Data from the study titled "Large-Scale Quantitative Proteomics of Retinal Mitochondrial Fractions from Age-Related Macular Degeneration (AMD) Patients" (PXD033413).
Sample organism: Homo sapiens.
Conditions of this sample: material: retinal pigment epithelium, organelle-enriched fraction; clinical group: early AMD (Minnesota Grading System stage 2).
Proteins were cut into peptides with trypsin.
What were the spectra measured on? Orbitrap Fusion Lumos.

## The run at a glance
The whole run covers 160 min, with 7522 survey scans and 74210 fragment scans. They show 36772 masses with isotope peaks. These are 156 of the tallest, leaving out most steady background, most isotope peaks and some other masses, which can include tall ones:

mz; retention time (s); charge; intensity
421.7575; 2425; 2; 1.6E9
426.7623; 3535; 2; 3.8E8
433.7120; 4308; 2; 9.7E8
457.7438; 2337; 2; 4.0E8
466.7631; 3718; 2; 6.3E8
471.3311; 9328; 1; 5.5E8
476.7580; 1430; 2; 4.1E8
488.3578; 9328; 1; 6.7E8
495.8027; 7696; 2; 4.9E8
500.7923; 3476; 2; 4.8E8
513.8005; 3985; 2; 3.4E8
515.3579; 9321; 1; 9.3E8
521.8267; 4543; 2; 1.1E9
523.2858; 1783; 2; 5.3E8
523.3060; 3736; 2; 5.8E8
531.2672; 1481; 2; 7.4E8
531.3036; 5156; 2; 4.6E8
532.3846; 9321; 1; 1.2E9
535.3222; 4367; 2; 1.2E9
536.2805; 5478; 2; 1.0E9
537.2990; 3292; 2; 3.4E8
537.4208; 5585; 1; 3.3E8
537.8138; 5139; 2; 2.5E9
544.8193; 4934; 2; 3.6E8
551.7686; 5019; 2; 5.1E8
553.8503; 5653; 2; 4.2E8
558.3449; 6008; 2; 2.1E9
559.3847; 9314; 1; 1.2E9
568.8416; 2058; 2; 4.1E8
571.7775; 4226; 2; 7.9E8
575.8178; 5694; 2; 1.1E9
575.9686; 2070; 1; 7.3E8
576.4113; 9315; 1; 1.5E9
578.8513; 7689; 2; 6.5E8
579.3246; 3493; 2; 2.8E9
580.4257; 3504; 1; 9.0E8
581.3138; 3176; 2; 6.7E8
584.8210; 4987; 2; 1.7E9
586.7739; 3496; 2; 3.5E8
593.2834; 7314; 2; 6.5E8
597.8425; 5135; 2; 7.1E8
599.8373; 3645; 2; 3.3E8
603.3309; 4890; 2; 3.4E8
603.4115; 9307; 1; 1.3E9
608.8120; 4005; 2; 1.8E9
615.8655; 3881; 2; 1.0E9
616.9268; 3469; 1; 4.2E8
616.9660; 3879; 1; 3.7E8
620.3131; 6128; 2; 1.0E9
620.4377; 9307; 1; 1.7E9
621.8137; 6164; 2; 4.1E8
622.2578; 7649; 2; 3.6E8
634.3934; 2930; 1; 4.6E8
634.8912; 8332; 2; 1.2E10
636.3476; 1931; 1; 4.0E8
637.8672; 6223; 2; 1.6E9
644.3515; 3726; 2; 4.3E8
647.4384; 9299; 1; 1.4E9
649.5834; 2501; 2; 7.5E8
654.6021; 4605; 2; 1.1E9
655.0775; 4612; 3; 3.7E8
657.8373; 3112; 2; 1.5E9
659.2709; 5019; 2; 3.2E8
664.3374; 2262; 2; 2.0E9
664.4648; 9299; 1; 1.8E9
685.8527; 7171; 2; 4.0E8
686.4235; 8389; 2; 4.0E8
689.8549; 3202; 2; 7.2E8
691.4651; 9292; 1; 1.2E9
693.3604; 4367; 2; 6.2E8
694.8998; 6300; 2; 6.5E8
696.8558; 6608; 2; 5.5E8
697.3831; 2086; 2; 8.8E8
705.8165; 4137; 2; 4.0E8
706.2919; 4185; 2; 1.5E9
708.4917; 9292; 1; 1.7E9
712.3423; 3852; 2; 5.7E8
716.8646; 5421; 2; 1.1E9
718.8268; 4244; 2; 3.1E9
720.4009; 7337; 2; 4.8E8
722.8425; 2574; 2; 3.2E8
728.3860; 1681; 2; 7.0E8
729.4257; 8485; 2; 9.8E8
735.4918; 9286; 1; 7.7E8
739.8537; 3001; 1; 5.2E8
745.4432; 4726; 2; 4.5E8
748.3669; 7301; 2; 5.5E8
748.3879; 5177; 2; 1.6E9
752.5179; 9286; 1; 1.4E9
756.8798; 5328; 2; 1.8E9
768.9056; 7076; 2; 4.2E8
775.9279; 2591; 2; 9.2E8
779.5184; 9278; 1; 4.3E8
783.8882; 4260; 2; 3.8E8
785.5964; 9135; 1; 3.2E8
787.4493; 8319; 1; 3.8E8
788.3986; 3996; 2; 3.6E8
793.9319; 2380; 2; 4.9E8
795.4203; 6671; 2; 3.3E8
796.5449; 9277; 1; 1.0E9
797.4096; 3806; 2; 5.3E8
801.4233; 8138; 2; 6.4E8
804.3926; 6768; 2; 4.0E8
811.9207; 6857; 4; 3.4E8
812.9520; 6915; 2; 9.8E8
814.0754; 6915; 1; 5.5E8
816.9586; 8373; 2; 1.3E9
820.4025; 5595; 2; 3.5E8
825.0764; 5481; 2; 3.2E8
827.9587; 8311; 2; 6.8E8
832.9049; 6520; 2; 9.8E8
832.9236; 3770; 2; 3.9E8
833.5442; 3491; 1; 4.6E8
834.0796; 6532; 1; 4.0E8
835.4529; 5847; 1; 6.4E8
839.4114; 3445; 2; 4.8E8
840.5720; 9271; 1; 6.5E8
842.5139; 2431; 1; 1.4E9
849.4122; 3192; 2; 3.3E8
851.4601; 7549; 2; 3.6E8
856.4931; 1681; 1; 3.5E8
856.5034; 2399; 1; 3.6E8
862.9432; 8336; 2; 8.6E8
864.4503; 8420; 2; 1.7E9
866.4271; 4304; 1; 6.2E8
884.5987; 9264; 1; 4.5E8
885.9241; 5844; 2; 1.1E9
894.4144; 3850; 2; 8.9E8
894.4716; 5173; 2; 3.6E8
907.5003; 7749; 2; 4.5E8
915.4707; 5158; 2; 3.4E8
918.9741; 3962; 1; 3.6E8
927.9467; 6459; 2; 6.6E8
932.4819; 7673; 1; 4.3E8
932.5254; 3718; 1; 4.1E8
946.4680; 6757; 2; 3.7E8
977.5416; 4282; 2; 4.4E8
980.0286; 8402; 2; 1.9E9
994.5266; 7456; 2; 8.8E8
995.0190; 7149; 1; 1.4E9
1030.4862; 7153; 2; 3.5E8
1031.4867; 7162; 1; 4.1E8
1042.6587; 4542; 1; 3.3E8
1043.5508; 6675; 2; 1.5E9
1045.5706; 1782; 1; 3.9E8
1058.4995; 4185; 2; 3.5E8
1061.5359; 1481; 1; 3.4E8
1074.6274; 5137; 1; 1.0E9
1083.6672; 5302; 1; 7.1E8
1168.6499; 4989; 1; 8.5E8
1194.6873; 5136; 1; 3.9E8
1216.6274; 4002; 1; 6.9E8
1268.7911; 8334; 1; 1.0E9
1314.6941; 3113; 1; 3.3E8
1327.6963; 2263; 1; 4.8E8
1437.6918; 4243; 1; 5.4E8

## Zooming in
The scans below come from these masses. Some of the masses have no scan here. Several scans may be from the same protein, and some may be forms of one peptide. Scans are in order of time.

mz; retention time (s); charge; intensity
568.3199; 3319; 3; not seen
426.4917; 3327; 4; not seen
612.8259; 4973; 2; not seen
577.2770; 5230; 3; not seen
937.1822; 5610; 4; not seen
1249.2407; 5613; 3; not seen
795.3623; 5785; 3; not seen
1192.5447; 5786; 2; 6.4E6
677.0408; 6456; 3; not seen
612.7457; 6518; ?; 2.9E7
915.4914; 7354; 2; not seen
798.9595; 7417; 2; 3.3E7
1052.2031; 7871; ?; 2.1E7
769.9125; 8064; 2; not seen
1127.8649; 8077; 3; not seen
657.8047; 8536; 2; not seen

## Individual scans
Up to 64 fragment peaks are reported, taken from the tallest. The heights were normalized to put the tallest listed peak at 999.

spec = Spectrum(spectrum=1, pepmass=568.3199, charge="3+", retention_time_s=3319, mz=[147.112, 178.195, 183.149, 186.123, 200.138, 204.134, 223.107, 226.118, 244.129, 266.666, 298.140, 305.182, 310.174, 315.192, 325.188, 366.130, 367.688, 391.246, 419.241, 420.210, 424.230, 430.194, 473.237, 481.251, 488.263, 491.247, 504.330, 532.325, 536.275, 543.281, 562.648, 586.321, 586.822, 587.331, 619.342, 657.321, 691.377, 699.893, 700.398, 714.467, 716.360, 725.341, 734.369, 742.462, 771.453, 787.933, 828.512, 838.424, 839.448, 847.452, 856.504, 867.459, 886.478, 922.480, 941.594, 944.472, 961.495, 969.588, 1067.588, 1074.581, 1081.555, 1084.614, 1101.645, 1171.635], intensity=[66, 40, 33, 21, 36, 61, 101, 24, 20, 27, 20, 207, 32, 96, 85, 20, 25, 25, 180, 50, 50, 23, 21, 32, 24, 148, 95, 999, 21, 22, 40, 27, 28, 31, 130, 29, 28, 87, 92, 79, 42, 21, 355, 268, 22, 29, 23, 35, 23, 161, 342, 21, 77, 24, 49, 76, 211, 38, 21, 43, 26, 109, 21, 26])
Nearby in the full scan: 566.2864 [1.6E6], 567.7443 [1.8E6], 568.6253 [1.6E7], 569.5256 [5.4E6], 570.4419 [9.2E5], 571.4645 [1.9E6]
Proposed peptide: RYVLPLNIDKADTGK (secure, 99%)
Source protein: Retinoid isomerohydrolase (RPE65, Q16518)
Peak identities: 532.325 (b4), 734.369 (y7), 856.504 (b7), 742.462 (b6), 961.495 (y9), 305.182 (y3), 419.241 (b3), 847.452 (y8), 491.247 (y5), 619.342 (y6), 1084.614 (b9), 315.192 (b5²⁺), 504.330 (a4), 700.398 (b12²⁺ iso1), 699.893 (b12²⁺), 325.188 (internal PLN), 714.467 (a6), 944.472 (y9-NH3), 147.112 (y1), 204.134 (y2), 424.230 (y8²⁺), 420.210 (y4), 941.594 (a8), 1074.581 (y10), 716.360 (y7-H2O), 562.648 (precursor-NH3³⁺), 969.588 (b8), 200.138 (internal KA), 310.174 (y6²⁺), 481.251 (y9²⁺), 586.822 (y11²⁺ iso1), 691.377 (b12-NH3²⁺), 586.321 (y11²⁺), 266.666 (b4²⁺), 1171.635 (y11), 367.688 (y7²⁺), 391.246 (a3), 828.512 (a7), 430.194 (internal DKAD), 186.123 (y2-H2O), 1067.588 (b9-NH3), 473.237 (y5-H2O), 244.129 (internal DK)

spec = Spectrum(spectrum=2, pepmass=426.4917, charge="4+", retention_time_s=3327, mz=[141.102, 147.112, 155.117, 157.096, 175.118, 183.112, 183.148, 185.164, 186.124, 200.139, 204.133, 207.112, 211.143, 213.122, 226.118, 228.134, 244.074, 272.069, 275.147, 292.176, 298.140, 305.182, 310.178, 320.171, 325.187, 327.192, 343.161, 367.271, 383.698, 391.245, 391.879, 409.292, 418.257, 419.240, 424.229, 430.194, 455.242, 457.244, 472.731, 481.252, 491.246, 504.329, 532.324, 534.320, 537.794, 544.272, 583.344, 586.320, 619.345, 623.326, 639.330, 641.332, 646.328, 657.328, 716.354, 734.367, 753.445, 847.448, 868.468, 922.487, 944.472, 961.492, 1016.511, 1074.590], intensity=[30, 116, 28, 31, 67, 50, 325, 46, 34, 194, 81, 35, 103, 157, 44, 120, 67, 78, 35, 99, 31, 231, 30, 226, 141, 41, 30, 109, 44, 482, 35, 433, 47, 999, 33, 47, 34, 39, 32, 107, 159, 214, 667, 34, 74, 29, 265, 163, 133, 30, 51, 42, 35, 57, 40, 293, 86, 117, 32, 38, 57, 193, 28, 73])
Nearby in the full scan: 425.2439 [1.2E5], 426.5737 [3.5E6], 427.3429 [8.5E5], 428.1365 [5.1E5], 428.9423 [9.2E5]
The same neutral mass as scan 1, at another charge and at about the same time. Shared peaks include scan 1's y6²⁺, y7, y8, y8²⁺, y9, y9²⁺, y10 and y11²⁺.
Proposed peptide: RYVLPLNIDKADTGK (secure, 99%)
Source protein: Retinoid isomerohydrolase (RPE65, Q16518)
Peak identities: 419.240 (b3), 532.324 (b4), 391.245 (a3), 183.148 (internal LP-CO), 734.367 (y7), 305.182 (y3), 320.171 (b2), 504.329 (a4), 200.139 (internal KA), 961.492 (y9), 586.320 (y11²⁺), 491.246 (y5), 325.187 (internal PLN), 619.345 (y6), 228.134 (internal LN), 847.448 (y8), 147.112 (y1), 481.252 (y9²⁺), 211.143 (internal LP), 292.176 (a2), 204.133 (y2), 537.794 (y10²⁺), 1074.590 (y10), 944.472 (y9-NH3), 430.194 (internal DKAD), 716.354 (y7-H2O), 186.124 (y2-H2O), 424.229 (y8²⁺), 472.731 (y9-NH3²⁺), 343.161 (internal NID), 310.178 (y6²⁺)

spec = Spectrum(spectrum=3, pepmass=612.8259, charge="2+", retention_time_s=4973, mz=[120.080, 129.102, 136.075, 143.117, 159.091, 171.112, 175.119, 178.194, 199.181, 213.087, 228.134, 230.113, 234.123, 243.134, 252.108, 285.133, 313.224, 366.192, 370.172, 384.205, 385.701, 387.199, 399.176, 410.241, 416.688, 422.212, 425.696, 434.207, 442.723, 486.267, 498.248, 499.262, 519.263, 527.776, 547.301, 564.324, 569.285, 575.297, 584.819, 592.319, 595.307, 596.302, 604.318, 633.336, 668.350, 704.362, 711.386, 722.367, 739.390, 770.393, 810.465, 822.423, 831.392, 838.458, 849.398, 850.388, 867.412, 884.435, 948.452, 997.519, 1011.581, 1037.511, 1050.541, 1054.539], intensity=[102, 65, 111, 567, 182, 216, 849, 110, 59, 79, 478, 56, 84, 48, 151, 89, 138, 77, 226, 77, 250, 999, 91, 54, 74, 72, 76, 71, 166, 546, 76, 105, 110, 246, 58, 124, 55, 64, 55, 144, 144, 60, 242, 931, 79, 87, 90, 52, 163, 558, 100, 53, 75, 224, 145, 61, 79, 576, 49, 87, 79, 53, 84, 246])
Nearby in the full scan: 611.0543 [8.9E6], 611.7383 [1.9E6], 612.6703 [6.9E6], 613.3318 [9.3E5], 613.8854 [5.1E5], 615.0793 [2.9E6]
Proposed peptide: GLGLNHFVPDR (secure, 99%)
Source protein: Retinoid isomerohydrolase (RPE65, Q16518)
Peak identities: 387.199 (y3), 633.336 (y5), 175.119 (y1), 884.435 (y7), 143.117 (a2), 770.393 (y6), 486.267 (y4), 228.134 (b3), 385.701 (y6²⁺), 527.776 (y9²⁺), 1054.539 (y9), 604.318 (precursor-NH3²⁺), 370.172 (y3-NH3), 838.458 (b8), 171.112 (b2), 442.723 (y7²⁺), 739.390 (b7), 252.108 (internal NH), 592.319 (b6), 564.324 (a6), 519.263 (y9-NH3²⁺), 499.262 (y8²⁺), 120.080 (F immonium), 810.465 (a8), 399.176 (internal NHF), 285.133 (internal HF), 997.519 (y8), 1050.541 (b10), 213.087 (internal PD), 867.412 (y7-NH3), 384.205 (internal HFV), 498.248 (internal NHFV), 422.212 (internal GLNH), 434.207 (y7-NH3²⁺), 575.297 (b6-NH3), 1037.511 (y9-NH3), 722.367 (b7-NH3)

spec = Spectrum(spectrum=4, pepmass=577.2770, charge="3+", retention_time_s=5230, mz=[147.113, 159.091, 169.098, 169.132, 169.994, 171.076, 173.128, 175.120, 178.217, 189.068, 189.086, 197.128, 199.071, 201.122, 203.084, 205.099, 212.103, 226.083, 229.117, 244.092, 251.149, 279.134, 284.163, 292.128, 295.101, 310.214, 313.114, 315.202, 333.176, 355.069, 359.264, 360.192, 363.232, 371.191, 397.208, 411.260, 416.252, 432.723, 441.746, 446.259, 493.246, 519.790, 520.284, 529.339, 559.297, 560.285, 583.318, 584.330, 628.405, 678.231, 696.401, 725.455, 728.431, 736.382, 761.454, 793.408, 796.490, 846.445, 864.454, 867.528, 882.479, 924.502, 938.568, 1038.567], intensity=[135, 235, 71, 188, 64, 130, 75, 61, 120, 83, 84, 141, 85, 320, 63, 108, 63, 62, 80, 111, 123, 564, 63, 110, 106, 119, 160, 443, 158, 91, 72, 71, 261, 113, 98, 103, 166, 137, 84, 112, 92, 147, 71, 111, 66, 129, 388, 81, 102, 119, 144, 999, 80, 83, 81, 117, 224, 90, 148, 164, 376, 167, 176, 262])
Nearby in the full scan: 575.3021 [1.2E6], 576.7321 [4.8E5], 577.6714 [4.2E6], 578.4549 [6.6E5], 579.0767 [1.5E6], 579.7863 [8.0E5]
Proposed peptide: ESNETMGVWLHIADK (secure, 99%)
Source protein: Retinoid isomerohydrolase (RPE65, Q16518)
Peak identities: 583.318 (y5), 882.479 (y7), 1038.567 (y9), 159.091 (W immonium), 313.114 (b3-H2O), 333.176 (y3), 519.790 (y9²⁺), 696.401 (y6), 147.113 (y1), 446.259 (y4), 199.071 (b2-H2O), 189.086 (a2), 441.746 (y7²⁺)

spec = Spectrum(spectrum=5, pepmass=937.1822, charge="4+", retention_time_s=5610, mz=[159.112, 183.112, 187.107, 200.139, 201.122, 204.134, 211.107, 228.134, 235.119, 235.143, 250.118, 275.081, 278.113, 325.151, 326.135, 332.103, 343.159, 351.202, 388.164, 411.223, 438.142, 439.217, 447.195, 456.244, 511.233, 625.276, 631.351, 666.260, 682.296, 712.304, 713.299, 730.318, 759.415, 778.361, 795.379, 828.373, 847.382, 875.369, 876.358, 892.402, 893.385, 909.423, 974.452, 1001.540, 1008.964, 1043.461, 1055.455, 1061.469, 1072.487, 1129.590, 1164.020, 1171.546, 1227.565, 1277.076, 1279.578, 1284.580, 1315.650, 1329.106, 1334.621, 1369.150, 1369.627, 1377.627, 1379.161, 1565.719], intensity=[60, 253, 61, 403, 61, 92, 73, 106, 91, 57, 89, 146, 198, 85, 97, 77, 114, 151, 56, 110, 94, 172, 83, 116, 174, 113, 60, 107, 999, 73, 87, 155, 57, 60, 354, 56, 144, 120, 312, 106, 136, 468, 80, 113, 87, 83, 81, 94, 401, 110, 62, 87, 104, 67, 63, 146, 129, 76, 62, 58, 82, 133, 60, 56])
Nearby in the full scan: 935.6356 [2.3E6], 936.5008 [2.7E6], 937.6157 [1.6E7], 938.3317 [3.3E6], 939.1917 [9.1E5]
Proposed peptide: QVDLC[Carbamidomethyl]NYVSVNGATAHPHIEND[Dehydrated]GTVYNIGNC[Carbamidomethyl]FGK (uncertain, 40%); QVDLC[Carbamidomethyl]NYVSVNGATAHPHIENDGT[Dehydrated]VYNIGNC[Carbamidomethyl]FGK (outside chance, 30%); QVDLC[Carbamidomethyl]NYVSVNGATAHPHIE[Dehydrated]NDGTVYNIGNC[Carbamidomethyl]FGK (outside chance, 15%); another sequence or form (outside chance, 15%)
Same sequence; the site is what is uncertain.
Source protein: Retinoid isomerohydrolase (RPE65, Q16518)
Peak identities (best match): 682.296 (y6), 909.423 (y8), 200.139 (a2), 1072.487 (y9), 795.379 (y7), 876.358 (b7-NH3), 183.112 (internal TV-H2O), 278.113 (internal NY), 511.233 (y4), 439.217 (b4-NH3), 730.318 (b6), 351.202 (y3), 275.081 (internal C[Carbamidomethyl]N), 1284.580 (y24²⁺), 893.385 (b7), 1377.627 (y26²⁺), 875.369 (b7-H2O), 456.244 (b4), 343.159 (b3), 625.276 (y5), 228.134 (b2), 892.402 (y8-NH3), 1227.565 (y23²⁺), 326.135 (b3-NH3), 438.142 (internal C[Carbamidomethyl]NY), 1061.469 (b9-H2O), 204.134 (y2), 235.119 (internal HP), 250.118 (internal NY-CO), 1171.546 (y10), 1008.964 (y18²⁺), 325.151 (b3-H2O), 1055.455 (y9-NH3), 332.103 (internal GNC[Carbamidomethyl]), 1329.106 (b25-NH3²⁺), 211.107 (b2-NH3), 712.304 (b6-H2O), 1279.578 (b24-NH3²⁺), 201.122 (internal TV), 187.107 (y2-NH3), 778.361 (y7-NH3), 388.164 (internal LC[Carbamidomethyl]N), 1565.719 (y29²⁺)

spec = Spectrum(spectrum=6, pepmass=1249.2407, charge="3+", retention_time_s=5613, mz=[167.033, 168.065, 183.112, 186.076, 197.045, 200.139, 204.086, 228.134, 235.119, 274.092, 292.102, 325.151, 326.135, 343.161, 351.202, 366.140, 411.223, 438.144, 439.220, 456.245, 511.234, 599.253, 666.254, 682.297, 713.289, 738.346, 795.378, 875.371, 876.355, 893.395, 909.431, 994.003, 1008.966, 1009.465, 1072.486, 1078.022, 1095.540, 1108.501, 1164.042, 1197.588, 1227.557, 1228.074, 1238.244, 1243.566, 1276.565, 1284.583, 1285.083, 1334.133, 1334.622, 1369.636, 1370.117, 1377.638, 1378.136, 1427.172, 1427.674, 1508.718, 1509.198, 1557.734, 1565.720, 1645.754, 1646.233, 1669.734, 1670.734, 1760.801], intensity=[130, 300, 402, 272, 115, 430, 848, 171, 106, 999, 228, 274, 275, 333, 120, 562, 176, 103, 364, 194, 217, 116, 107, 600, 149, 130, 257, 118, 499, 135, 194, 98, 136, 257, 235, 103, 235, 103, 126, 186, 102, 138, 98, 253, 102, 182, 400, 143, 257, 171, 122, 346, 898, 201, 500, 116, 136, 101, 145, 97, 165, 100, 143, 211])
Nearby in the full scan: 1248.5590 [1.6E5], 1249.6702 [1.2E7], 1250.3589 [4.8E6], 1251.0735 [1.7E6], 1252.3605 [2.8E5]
Proposed peptide: QVDLC[Carbamidomethyl]NYVSVNGATAHPHIEND[Dehydrated]GTVYNIGNC[Carbamidomethyl]FGK (uncertain, 40%); QVDLC[Carbamidomethyl]NYVSVNGATAHPHIENDGT[Dehydrated]VYNIGNC[Carbamidomethyl]FGK (outside chance, 30%); QVDLC[Carbamidomethyl]NYVSVNGATAHPHIE[Dehydrated]NDGTVYNIGNC[Carbamidomethyl]FGK (outside chance, 15%)
Same sequence; the site is what is uncertain.
Source protein: Retinoid isomerohydrolase (RPE65, Q16518)
Peak identities (best match): 1378.136 (y26²⁺ iso1), 682.297 (y6), 1427.674 (y27²⁺ iso1), 876.355 (b7-NH3), 200.139 (a2), 1285.083 (y24²⁺ iso1), 439.220 (b4-NH3), 1377.638 (y26²⁺), 343.161 (b3), 326.135 (b3-NH3), 325.151 (b3-H2O), 795.378 (y7), 1009.465 (y18²⁺ iso1), 1243.566 (precursor-NH3³⁺), 1072.486 (y9), 511.234 (y4), 1427.172 (y27²⁺), 909.431 (y8), 456.245 (b4), 1284.583 (y24²⁺), 228.134 (b2), 713.289 (b6-NH3), 1565.720 (y29²⁺), 1334.133 (y25²⁺), 1670.734 (y15 iso1), 1008.966 (y18²⁺), 893.395 (b7), 351.202 (y3), 875.371 (b7-H2O), 1508.718 (y28²⁺), 599.253 (b5-NH3), 235.119 (internal HP), 438.144 (internal C[Carbamidomethyl]NY), 1227.557 (y23²⁺), 1669.734 (y15), 1645.754 (y30²⁺)

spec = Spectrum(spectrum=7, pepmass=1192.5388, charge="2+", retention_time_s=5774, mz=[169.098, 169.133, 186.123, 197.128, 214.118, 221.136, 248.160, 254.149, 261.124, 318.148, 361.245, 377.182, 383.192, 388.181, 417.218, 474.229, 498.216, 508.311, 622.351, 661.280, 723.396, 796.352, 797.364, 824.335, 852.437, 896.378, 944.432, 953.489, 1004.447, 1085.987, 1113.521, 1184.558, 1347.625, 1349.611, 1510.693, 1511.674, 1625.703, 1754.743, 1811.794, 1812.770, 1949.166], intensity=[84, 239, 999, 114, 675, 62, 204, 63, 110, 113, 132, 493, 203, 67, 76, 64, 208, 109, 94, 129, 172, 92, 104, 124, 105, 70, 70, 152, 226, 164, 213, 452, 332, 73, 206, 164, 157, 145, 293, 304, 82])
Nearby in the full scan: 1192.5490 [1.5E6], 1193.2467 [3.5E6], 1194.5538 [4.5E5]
Proposed peptide: NVYPVGEDYYAC[Carbamidomethyl]TETNFITK (secure, 99%)
Source protein: Retinoid isomerohydrolase (RPE65, Q16518)
Peak identities: 186.123 (a2), 214.118 (b2), 377.182 (b3), 1184.558 (y10), 1347.625 (y11), 1811.794 (y15), 169.133 (internal PV-CO), 1004.447 (y17²⁺), 1113.521 (y9), 498.216 (internal PVGED), 1510.693 (y12), 248.160 (y2), 383.192 (internal PVGE), 723.396 (y6), 1085.987 (y18²⁺), 1625.703 (y13), 953.489 (y8), 1754.743 (y14), 361.245 (y3), 661.280 (internal PVGEDY), 197.128 (internal PV), 261.124 (internal YP), 508.311 (y4), 852.437 (y7), 622.351 (y5), 474.229 (b4), 254.149 (internal PVG)

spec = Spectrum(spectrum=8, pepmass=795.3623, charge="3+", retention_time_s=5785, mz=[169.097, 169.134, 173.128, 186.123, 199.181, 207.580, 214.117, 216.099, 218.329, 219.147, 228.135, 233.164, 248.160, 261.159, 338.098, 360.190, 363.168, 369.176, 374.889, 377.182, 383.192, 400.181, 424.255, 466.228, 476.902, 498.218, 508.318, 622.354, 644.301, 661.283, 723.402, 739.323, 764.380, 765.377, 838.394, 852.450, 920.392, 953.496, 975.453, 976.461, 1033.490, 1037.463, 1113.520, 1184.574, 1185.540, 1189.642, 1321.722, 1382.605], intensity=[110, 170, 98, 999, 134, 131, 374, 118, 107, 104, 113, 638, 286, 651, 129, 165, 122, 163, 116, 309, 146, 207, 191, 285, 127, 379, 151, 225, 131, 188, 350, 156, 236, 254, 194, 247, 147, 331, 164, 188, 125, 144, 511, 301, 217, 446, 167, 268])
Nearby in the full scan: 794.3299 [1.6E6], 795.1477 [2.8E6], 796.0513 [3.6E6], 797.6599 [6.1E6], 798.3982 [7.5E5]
The same neutral mass as scan 7, in a different charge state and at about the same time. The peaks in common include that scan's y2, y4, y5, y6, y7, y8, y9 and y10.
Proposed peptide: NVYPVGEDYYAC[Carbamidomethyl]TETNFITK (secure, 99%)
Source protein: Retinoid isomerohydrolase (RPE65, Q16518)
Peak identities: 186.123 (a2), 1113.520 (y9), 498.218 (internal PVGED), 214.117 (b2), 723.402 (y6), 953.496 (y8), 377.182 (b3), 1184.574 (y10), 248.160 (y2), 852.450 (y7), 622.354 (y5), 661.283 (internal PVGEDY), 360.190 (internal VYP), 508.318 (y4), 383.192 (internal PVGE), 1037.463 (b9), 363.168 (internal TNF)

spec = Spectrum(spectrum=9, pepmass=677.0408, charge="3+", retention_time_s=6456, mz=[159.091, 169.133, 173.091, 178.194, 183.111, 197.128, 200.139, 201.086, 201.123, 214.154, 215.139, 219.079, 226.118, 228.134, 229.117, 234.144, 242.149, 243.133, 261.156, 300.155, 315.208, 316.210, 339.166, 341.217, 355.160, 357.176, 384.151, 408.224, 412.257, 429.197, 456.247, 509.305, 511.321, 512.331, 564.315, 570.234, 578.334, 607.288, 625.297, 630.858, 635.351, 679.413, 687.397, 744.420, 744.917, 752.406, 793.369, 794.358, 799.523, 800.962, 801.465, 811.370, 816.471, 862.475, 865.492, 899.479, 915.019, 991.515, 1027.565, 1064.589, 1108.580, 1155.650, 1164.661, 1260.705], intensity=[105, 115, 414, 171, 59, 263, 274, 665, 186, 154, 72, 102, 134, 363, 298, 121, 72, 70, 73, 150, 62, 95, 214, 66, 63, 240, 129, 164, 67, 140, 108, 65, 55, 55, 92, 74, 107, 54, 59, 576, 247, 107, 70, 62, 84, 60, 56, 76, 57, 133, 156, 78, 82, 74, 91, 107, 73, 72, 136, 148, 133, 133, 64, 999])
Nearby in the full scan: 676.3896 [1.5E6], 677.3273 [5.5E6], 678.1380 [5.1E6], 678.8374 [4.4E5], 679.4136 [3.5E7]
Proposed peptide: AEVEINIPVTFHGLFKKS (secure, 99%)
Source protein: Retinoid isomerohydrolase (RPE65, Q16518)
Peak identities: 1260.705 (y11), 201.086 (b2), 630.858 (y11²⁺), 173.091 (a2), 228.134 (internal IN), 229.117 (internal EV), 200.139 (internal IN-CO), 197.128 (internal PV), 357.176 (internal EIN), 339.166 (internal EIN-H2O), 201.123 (internal VT), 801.465 (y14²⁺ iso1), 300.155 (b3), 1064.589 (y9), 429.197 (b4), 800.962 (y14²⁺), 234.144 (y2), 169.133 (internal PV-CO), 456.247 (internal VEIN), 679.413 (y6), 865.492 (y15²⁺), 744.917 (y13²⁺ iso1), 816.471 (y7), 915.019 (y16²⁺), 215.139 (internal EI-CO), 687.397 (y12²⁺), 243.133 (internal EI), 341.217 (internal INI), 509.305 (y4), 744.420 (y13²⁺), 183.111 (internal VT-H2O)

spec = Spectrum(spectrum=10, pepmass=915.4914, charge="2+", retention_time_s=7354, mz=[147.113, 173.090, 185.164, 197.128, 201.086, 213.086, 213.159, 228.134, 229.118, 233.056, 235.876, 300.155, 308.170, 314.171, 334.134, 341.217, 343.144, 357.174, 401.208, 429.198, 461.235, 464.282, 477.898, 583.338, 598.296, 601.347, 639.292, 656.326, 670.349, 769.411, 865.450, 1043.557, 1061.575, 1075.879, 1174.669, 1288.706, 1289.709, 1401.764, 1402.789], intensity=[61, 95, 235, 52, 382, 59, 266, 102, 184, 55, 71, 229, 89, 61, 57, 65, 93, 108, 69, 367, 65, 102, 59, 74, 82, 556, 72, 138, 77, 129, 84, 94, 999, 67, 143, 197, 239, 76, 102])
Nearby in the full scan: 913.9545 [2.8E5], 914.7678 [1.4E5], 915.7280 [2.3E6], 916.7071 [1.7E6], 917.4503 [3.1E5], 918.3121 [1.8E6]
Against scan 9, the neutral mass is about 199.13 Da lighter. The peaks in common include scan 9's b2, b3 and b4. Shifted by that mass: that scan's y11 to 1061.575 (y9 here).
Proposed peptide: AEVEINIP[Oxidation]VTFHGLFK (uncertain, 55%); another sequence or form (uncertain, 45%)
Source protein: Retinoid isomerohydrolase (RPE65, Q16518), if the peptide is right
Peak identities: 1061.575 (y9), 601.347 (y5), 201.086 (b2), 429.198 (b4), 1289.709 (y11 iso1), 300.155 (b3), 1288.706 (y11), 229.118 (internal EV), 1174.669 (y10), 656.326 (b6), 769.411 (b7), 357.174 (internal EIN), 464.282 (y4), 228.134 (internal IN), 173.090 (a2), 1043.557 (y9-H2O), 308.170 (internal HGL), 598.296 (internal P[Oxidation]VTFH), 639.292 (b6-NH3), 341.217 (internal INI), 314.171 (internal P[Oxidation]VT), 147.113 (y1)

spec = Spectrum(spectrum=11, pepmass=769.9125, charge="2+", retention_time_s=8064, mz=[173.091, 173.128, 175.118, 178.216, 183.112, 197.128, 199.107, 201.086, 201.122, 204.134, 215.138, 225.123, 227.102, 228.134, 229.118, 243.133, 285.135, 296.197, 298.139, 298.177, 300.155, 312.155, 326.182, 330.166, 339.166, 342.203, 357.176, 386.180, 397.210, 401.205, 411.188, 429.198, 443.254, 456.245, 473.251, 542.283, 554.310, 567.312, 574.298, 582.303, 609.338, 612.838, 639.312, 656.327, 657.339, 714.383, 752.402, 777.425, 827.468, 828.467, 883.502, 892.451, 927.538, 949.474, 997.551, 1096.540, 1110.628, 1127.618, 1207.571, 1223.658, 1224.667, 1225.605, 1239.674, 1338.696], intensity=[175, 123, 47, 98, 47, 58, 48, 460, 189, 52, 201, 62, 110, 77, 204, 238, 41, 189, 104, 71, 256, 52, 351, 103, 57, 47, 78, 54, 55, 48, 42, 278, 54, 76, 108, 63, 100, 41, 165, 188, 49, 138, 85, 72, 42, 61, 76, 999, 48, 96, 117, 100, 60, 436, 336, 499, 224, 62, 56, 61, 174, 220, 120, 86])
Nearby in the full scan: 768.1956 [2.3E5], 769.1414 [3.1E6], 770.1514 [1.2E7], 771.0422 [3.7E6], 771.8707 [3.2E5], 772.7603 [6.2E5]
Against scan 9, the neutral mass is about 490.29 Da lighter. Recurring here: that scan's b2, b3 and b4. Moved by the same mass: that scan's y7 to 326.182 (y3 here), y9 to 574.298 (y5 here).
Proposed peptide: AEVEINIPVTFHGL (secure, 99%)
Source protein: Retinoid isomerohydrolase (RPE65, Q16518)
Peak identities: 201.086 (b2), 326.182 (y3), 997.551 (y9), 429.198 (b4), 300.155 (b3), 1110.628 (y10), 582.303 (internal PVTFH), 173.091 (a2), 574.298 (y5), 1239.674 (y11), 883.502 (y8), 473.251 (y4), 357.176 (internal EIN), 456.245 (internal VEIN), 752.402 (y7-H2O), 656.327 (b6), 298.177 (internal PVT), 542.283 (b5), 339.166 (internal EIN-H2O), 386.180 (internal TFH), 401.205 (a4), 342.203 (internal VEI), 411.188 (b4-H2O)

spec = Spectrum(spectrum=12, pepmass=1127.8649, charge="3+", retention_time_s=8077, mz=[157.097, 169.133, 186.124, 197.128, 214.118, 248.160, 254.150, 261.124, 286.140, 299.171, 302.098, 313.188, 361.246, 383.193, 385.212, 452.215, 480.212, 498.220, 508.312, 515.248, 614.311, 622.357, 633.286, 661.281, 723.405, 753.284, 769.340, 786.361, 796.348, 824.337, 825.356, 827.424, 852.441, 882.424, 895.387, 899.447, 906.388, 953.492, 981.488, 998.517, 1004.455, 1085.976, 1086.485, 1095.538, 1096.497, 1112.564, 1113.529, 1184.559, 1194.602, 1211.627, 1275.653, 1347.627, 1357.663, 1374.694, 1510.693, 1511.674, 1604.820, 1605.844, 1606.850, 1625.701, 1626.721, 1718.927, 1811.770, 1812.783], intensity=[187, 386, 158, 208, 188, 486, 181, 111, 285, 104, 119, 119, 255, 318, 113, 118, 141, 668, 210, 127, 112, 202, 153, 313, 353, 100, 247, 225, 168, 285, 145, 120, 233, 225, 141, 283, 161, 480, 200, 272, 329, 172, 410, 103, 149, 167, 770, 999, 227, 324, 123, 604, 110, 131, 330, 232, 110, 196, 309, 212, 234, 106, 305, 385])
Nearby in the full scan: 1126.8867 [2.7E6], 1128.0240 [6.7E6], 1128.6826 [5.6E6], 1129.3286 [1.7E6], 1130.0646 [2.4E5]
Compared with scan 8, the neutral mass is about 997.51 Da heavier. Recurring here: that scan's y2, y4, y5, y6, y7, y8, y9 and y10. Shifted by that mass: that scan's b2 to 1211.627 (b12 here), b3 to 1374.694 (b13 here).
Proposed peptide: GVEVTDNALVNVYPVGEDYYAC[Carbamidomethyl]TETNFITK (secure, 99%)
Source protein: Retinoid isomerohydrolase (RPE65, Q16518)
Peak identities: 1184.559 (y10), 1113.529 (y9), 498.220 (internal PVGED), 1347.627 (y11), 248.160 (y2), 953.492 (y8), 1086.485 (y18²⁺ iso1), 169.133 (internal PV-CO), 1812.783 (y15 iso1), 723.405 (y6), 1510.693 (y12), 1004.455 (y17²⁺), 1211.627 (b12), 383.193 (internal PVGE), 661.281 (internal PVGEDY), 1811.770 (y15), 286.140 (b3), 899.447 (b9), 998.517 (b10), 361.246 (y3), 769.340 (b8-NH3), 852.441 (y7), 1194.602 (b12-NH3), 786.361 (b8), 882.424 (b9-NH3), 1625.701 (y13), 508.312 (y4), 197.128 (internal PV), 622.357 (y5), 981.488 (b10-NH3), 214.118 (internal VN), 157.097 (b2), 254.150 (internal PVG), 1085.976 (y18²⁺), 1112.564 (b11), 906.388 (y15²⁺), 186.124 (internal VN-CO), 1096.497 (y9-NH3), 1374.694 (b13), 302.098 (internal GED), 313.188 (internal VNV), 385.212 (b4), 261.124 (internal YP), 1357.663 (b13-NH3), 299.171 (internal NAL), 1095.538 (b11-NH3)

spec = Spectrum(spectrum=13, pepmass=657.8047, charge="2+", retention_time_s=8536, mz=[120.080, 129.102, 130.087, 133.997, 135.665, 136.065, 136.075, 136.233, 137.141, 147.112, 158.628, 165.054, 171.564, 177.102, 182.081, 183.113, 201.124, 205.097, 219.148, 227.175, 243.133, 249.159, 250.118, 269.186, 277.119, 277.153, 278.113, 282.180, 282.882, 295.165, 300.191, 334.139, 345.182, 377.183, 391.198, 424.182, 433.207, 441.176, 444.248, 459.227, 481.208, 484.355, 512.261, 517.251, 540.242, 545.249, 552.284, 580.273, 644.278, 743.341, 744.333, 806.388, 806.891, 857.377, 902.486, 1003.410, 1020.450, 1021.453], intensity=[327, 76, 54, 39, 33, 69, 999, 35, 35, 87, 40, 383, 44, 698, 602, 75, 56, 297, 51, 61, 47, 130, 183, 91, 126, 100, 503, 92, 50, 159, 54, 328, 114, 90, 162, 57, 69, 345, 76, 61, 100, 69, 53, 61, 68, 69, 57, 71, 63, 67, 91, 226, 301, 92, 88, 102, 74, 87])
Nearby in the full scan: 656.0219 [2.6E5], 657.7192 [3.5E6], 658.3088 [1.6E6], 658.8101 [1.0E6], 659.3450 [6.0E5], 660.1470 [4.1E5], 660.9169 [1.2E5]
Proposed peptide: GFEFVYNYLY (secure, 99%)
Source protein: Retinoid isomerohydrolase (RPE65, Q16518)
Peak identities: 136.075 (Y immonium), 177.102 (a2), 182.081 (y1), 278.113 (internal YN), 441.176 (internal YNY), 334.139 (b3), 120.080 (F immonium), 205.097 (b2), 250.118 (internal YN-CO), 391.198 (internal NYL), 295.165 (y2), 277.119 (internal FE), 1003.410 (b8-NH3), 481.208 (b4), 277.153 (y2-H2O), 857.377 (b7), 377.183 (internal VYN), 1021.453 (b8 iso1), 1020.450 (b8), 580.273 (b5), 540.242 (internal VYNY), 743.341 (b6), 552.284 (a5)

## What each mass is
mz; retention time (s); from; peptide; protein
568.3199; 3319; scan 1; RYVLPLNIDKADTGK; RPE65
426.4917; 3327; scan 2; RYVLPLNIDKADTGK; RPE65
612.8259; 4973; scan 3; GLGLNHFVPDR; RPE65
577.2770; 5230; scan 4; ESNETMGVWLHIADK; RPE65
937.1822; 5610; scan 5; QVDLC[Carbamidomethyl]NYVSVNGATAHPHIEND[Dehydrated]GTVYNIGNC[Carbamidomethyl]FGK (site uncertain); RPE65
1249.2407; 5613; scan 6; QVDLC[Carbamidomethyl]NYVSVNGATAHPHIEND[Dehydrated]GTVYNIGNC[Carbamidomethyl]FGK (site uncertain); RPE65
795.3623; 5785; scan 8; NVYPVGEDYYAC[Carbamidomethyl]TETNFITK; RPE65
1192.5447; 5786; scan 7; NVYPVGEDYYAC[Carbamidomethyl]TETNFITK; RPE65
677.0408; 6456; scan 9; AEVEINIPVTFHGLFKKS; RPE65
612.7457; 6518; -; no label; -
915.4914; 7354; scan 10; AEVEINIP[Oxidation]VTFHGLFK (uncertain); RPE65, if the peptide is right
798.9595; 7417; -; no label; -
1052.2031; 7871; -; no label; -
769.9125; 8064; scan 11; AEVEINIPVTFHGL; RPE65
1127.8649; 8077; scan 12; GVEVTDNALVNVYPVGEDYYAC[Carbamidomethyl]TETNFITK; RPE65
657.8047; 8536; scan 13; GFEFVYNYLY; RPE65

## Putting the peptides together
- Scans 1, 2, 3, 4, 5, 6, 7, 8, 9, 11, 12 and 13: 9 peptides of Retinoid isomerohydrolase (RPE65, Q16518). These scans cover residues 125-154, 165-198, 280-294, 333-342, 367-381, 436-446 and 516-533 of its 533 residues. Scan 10 may belong here too.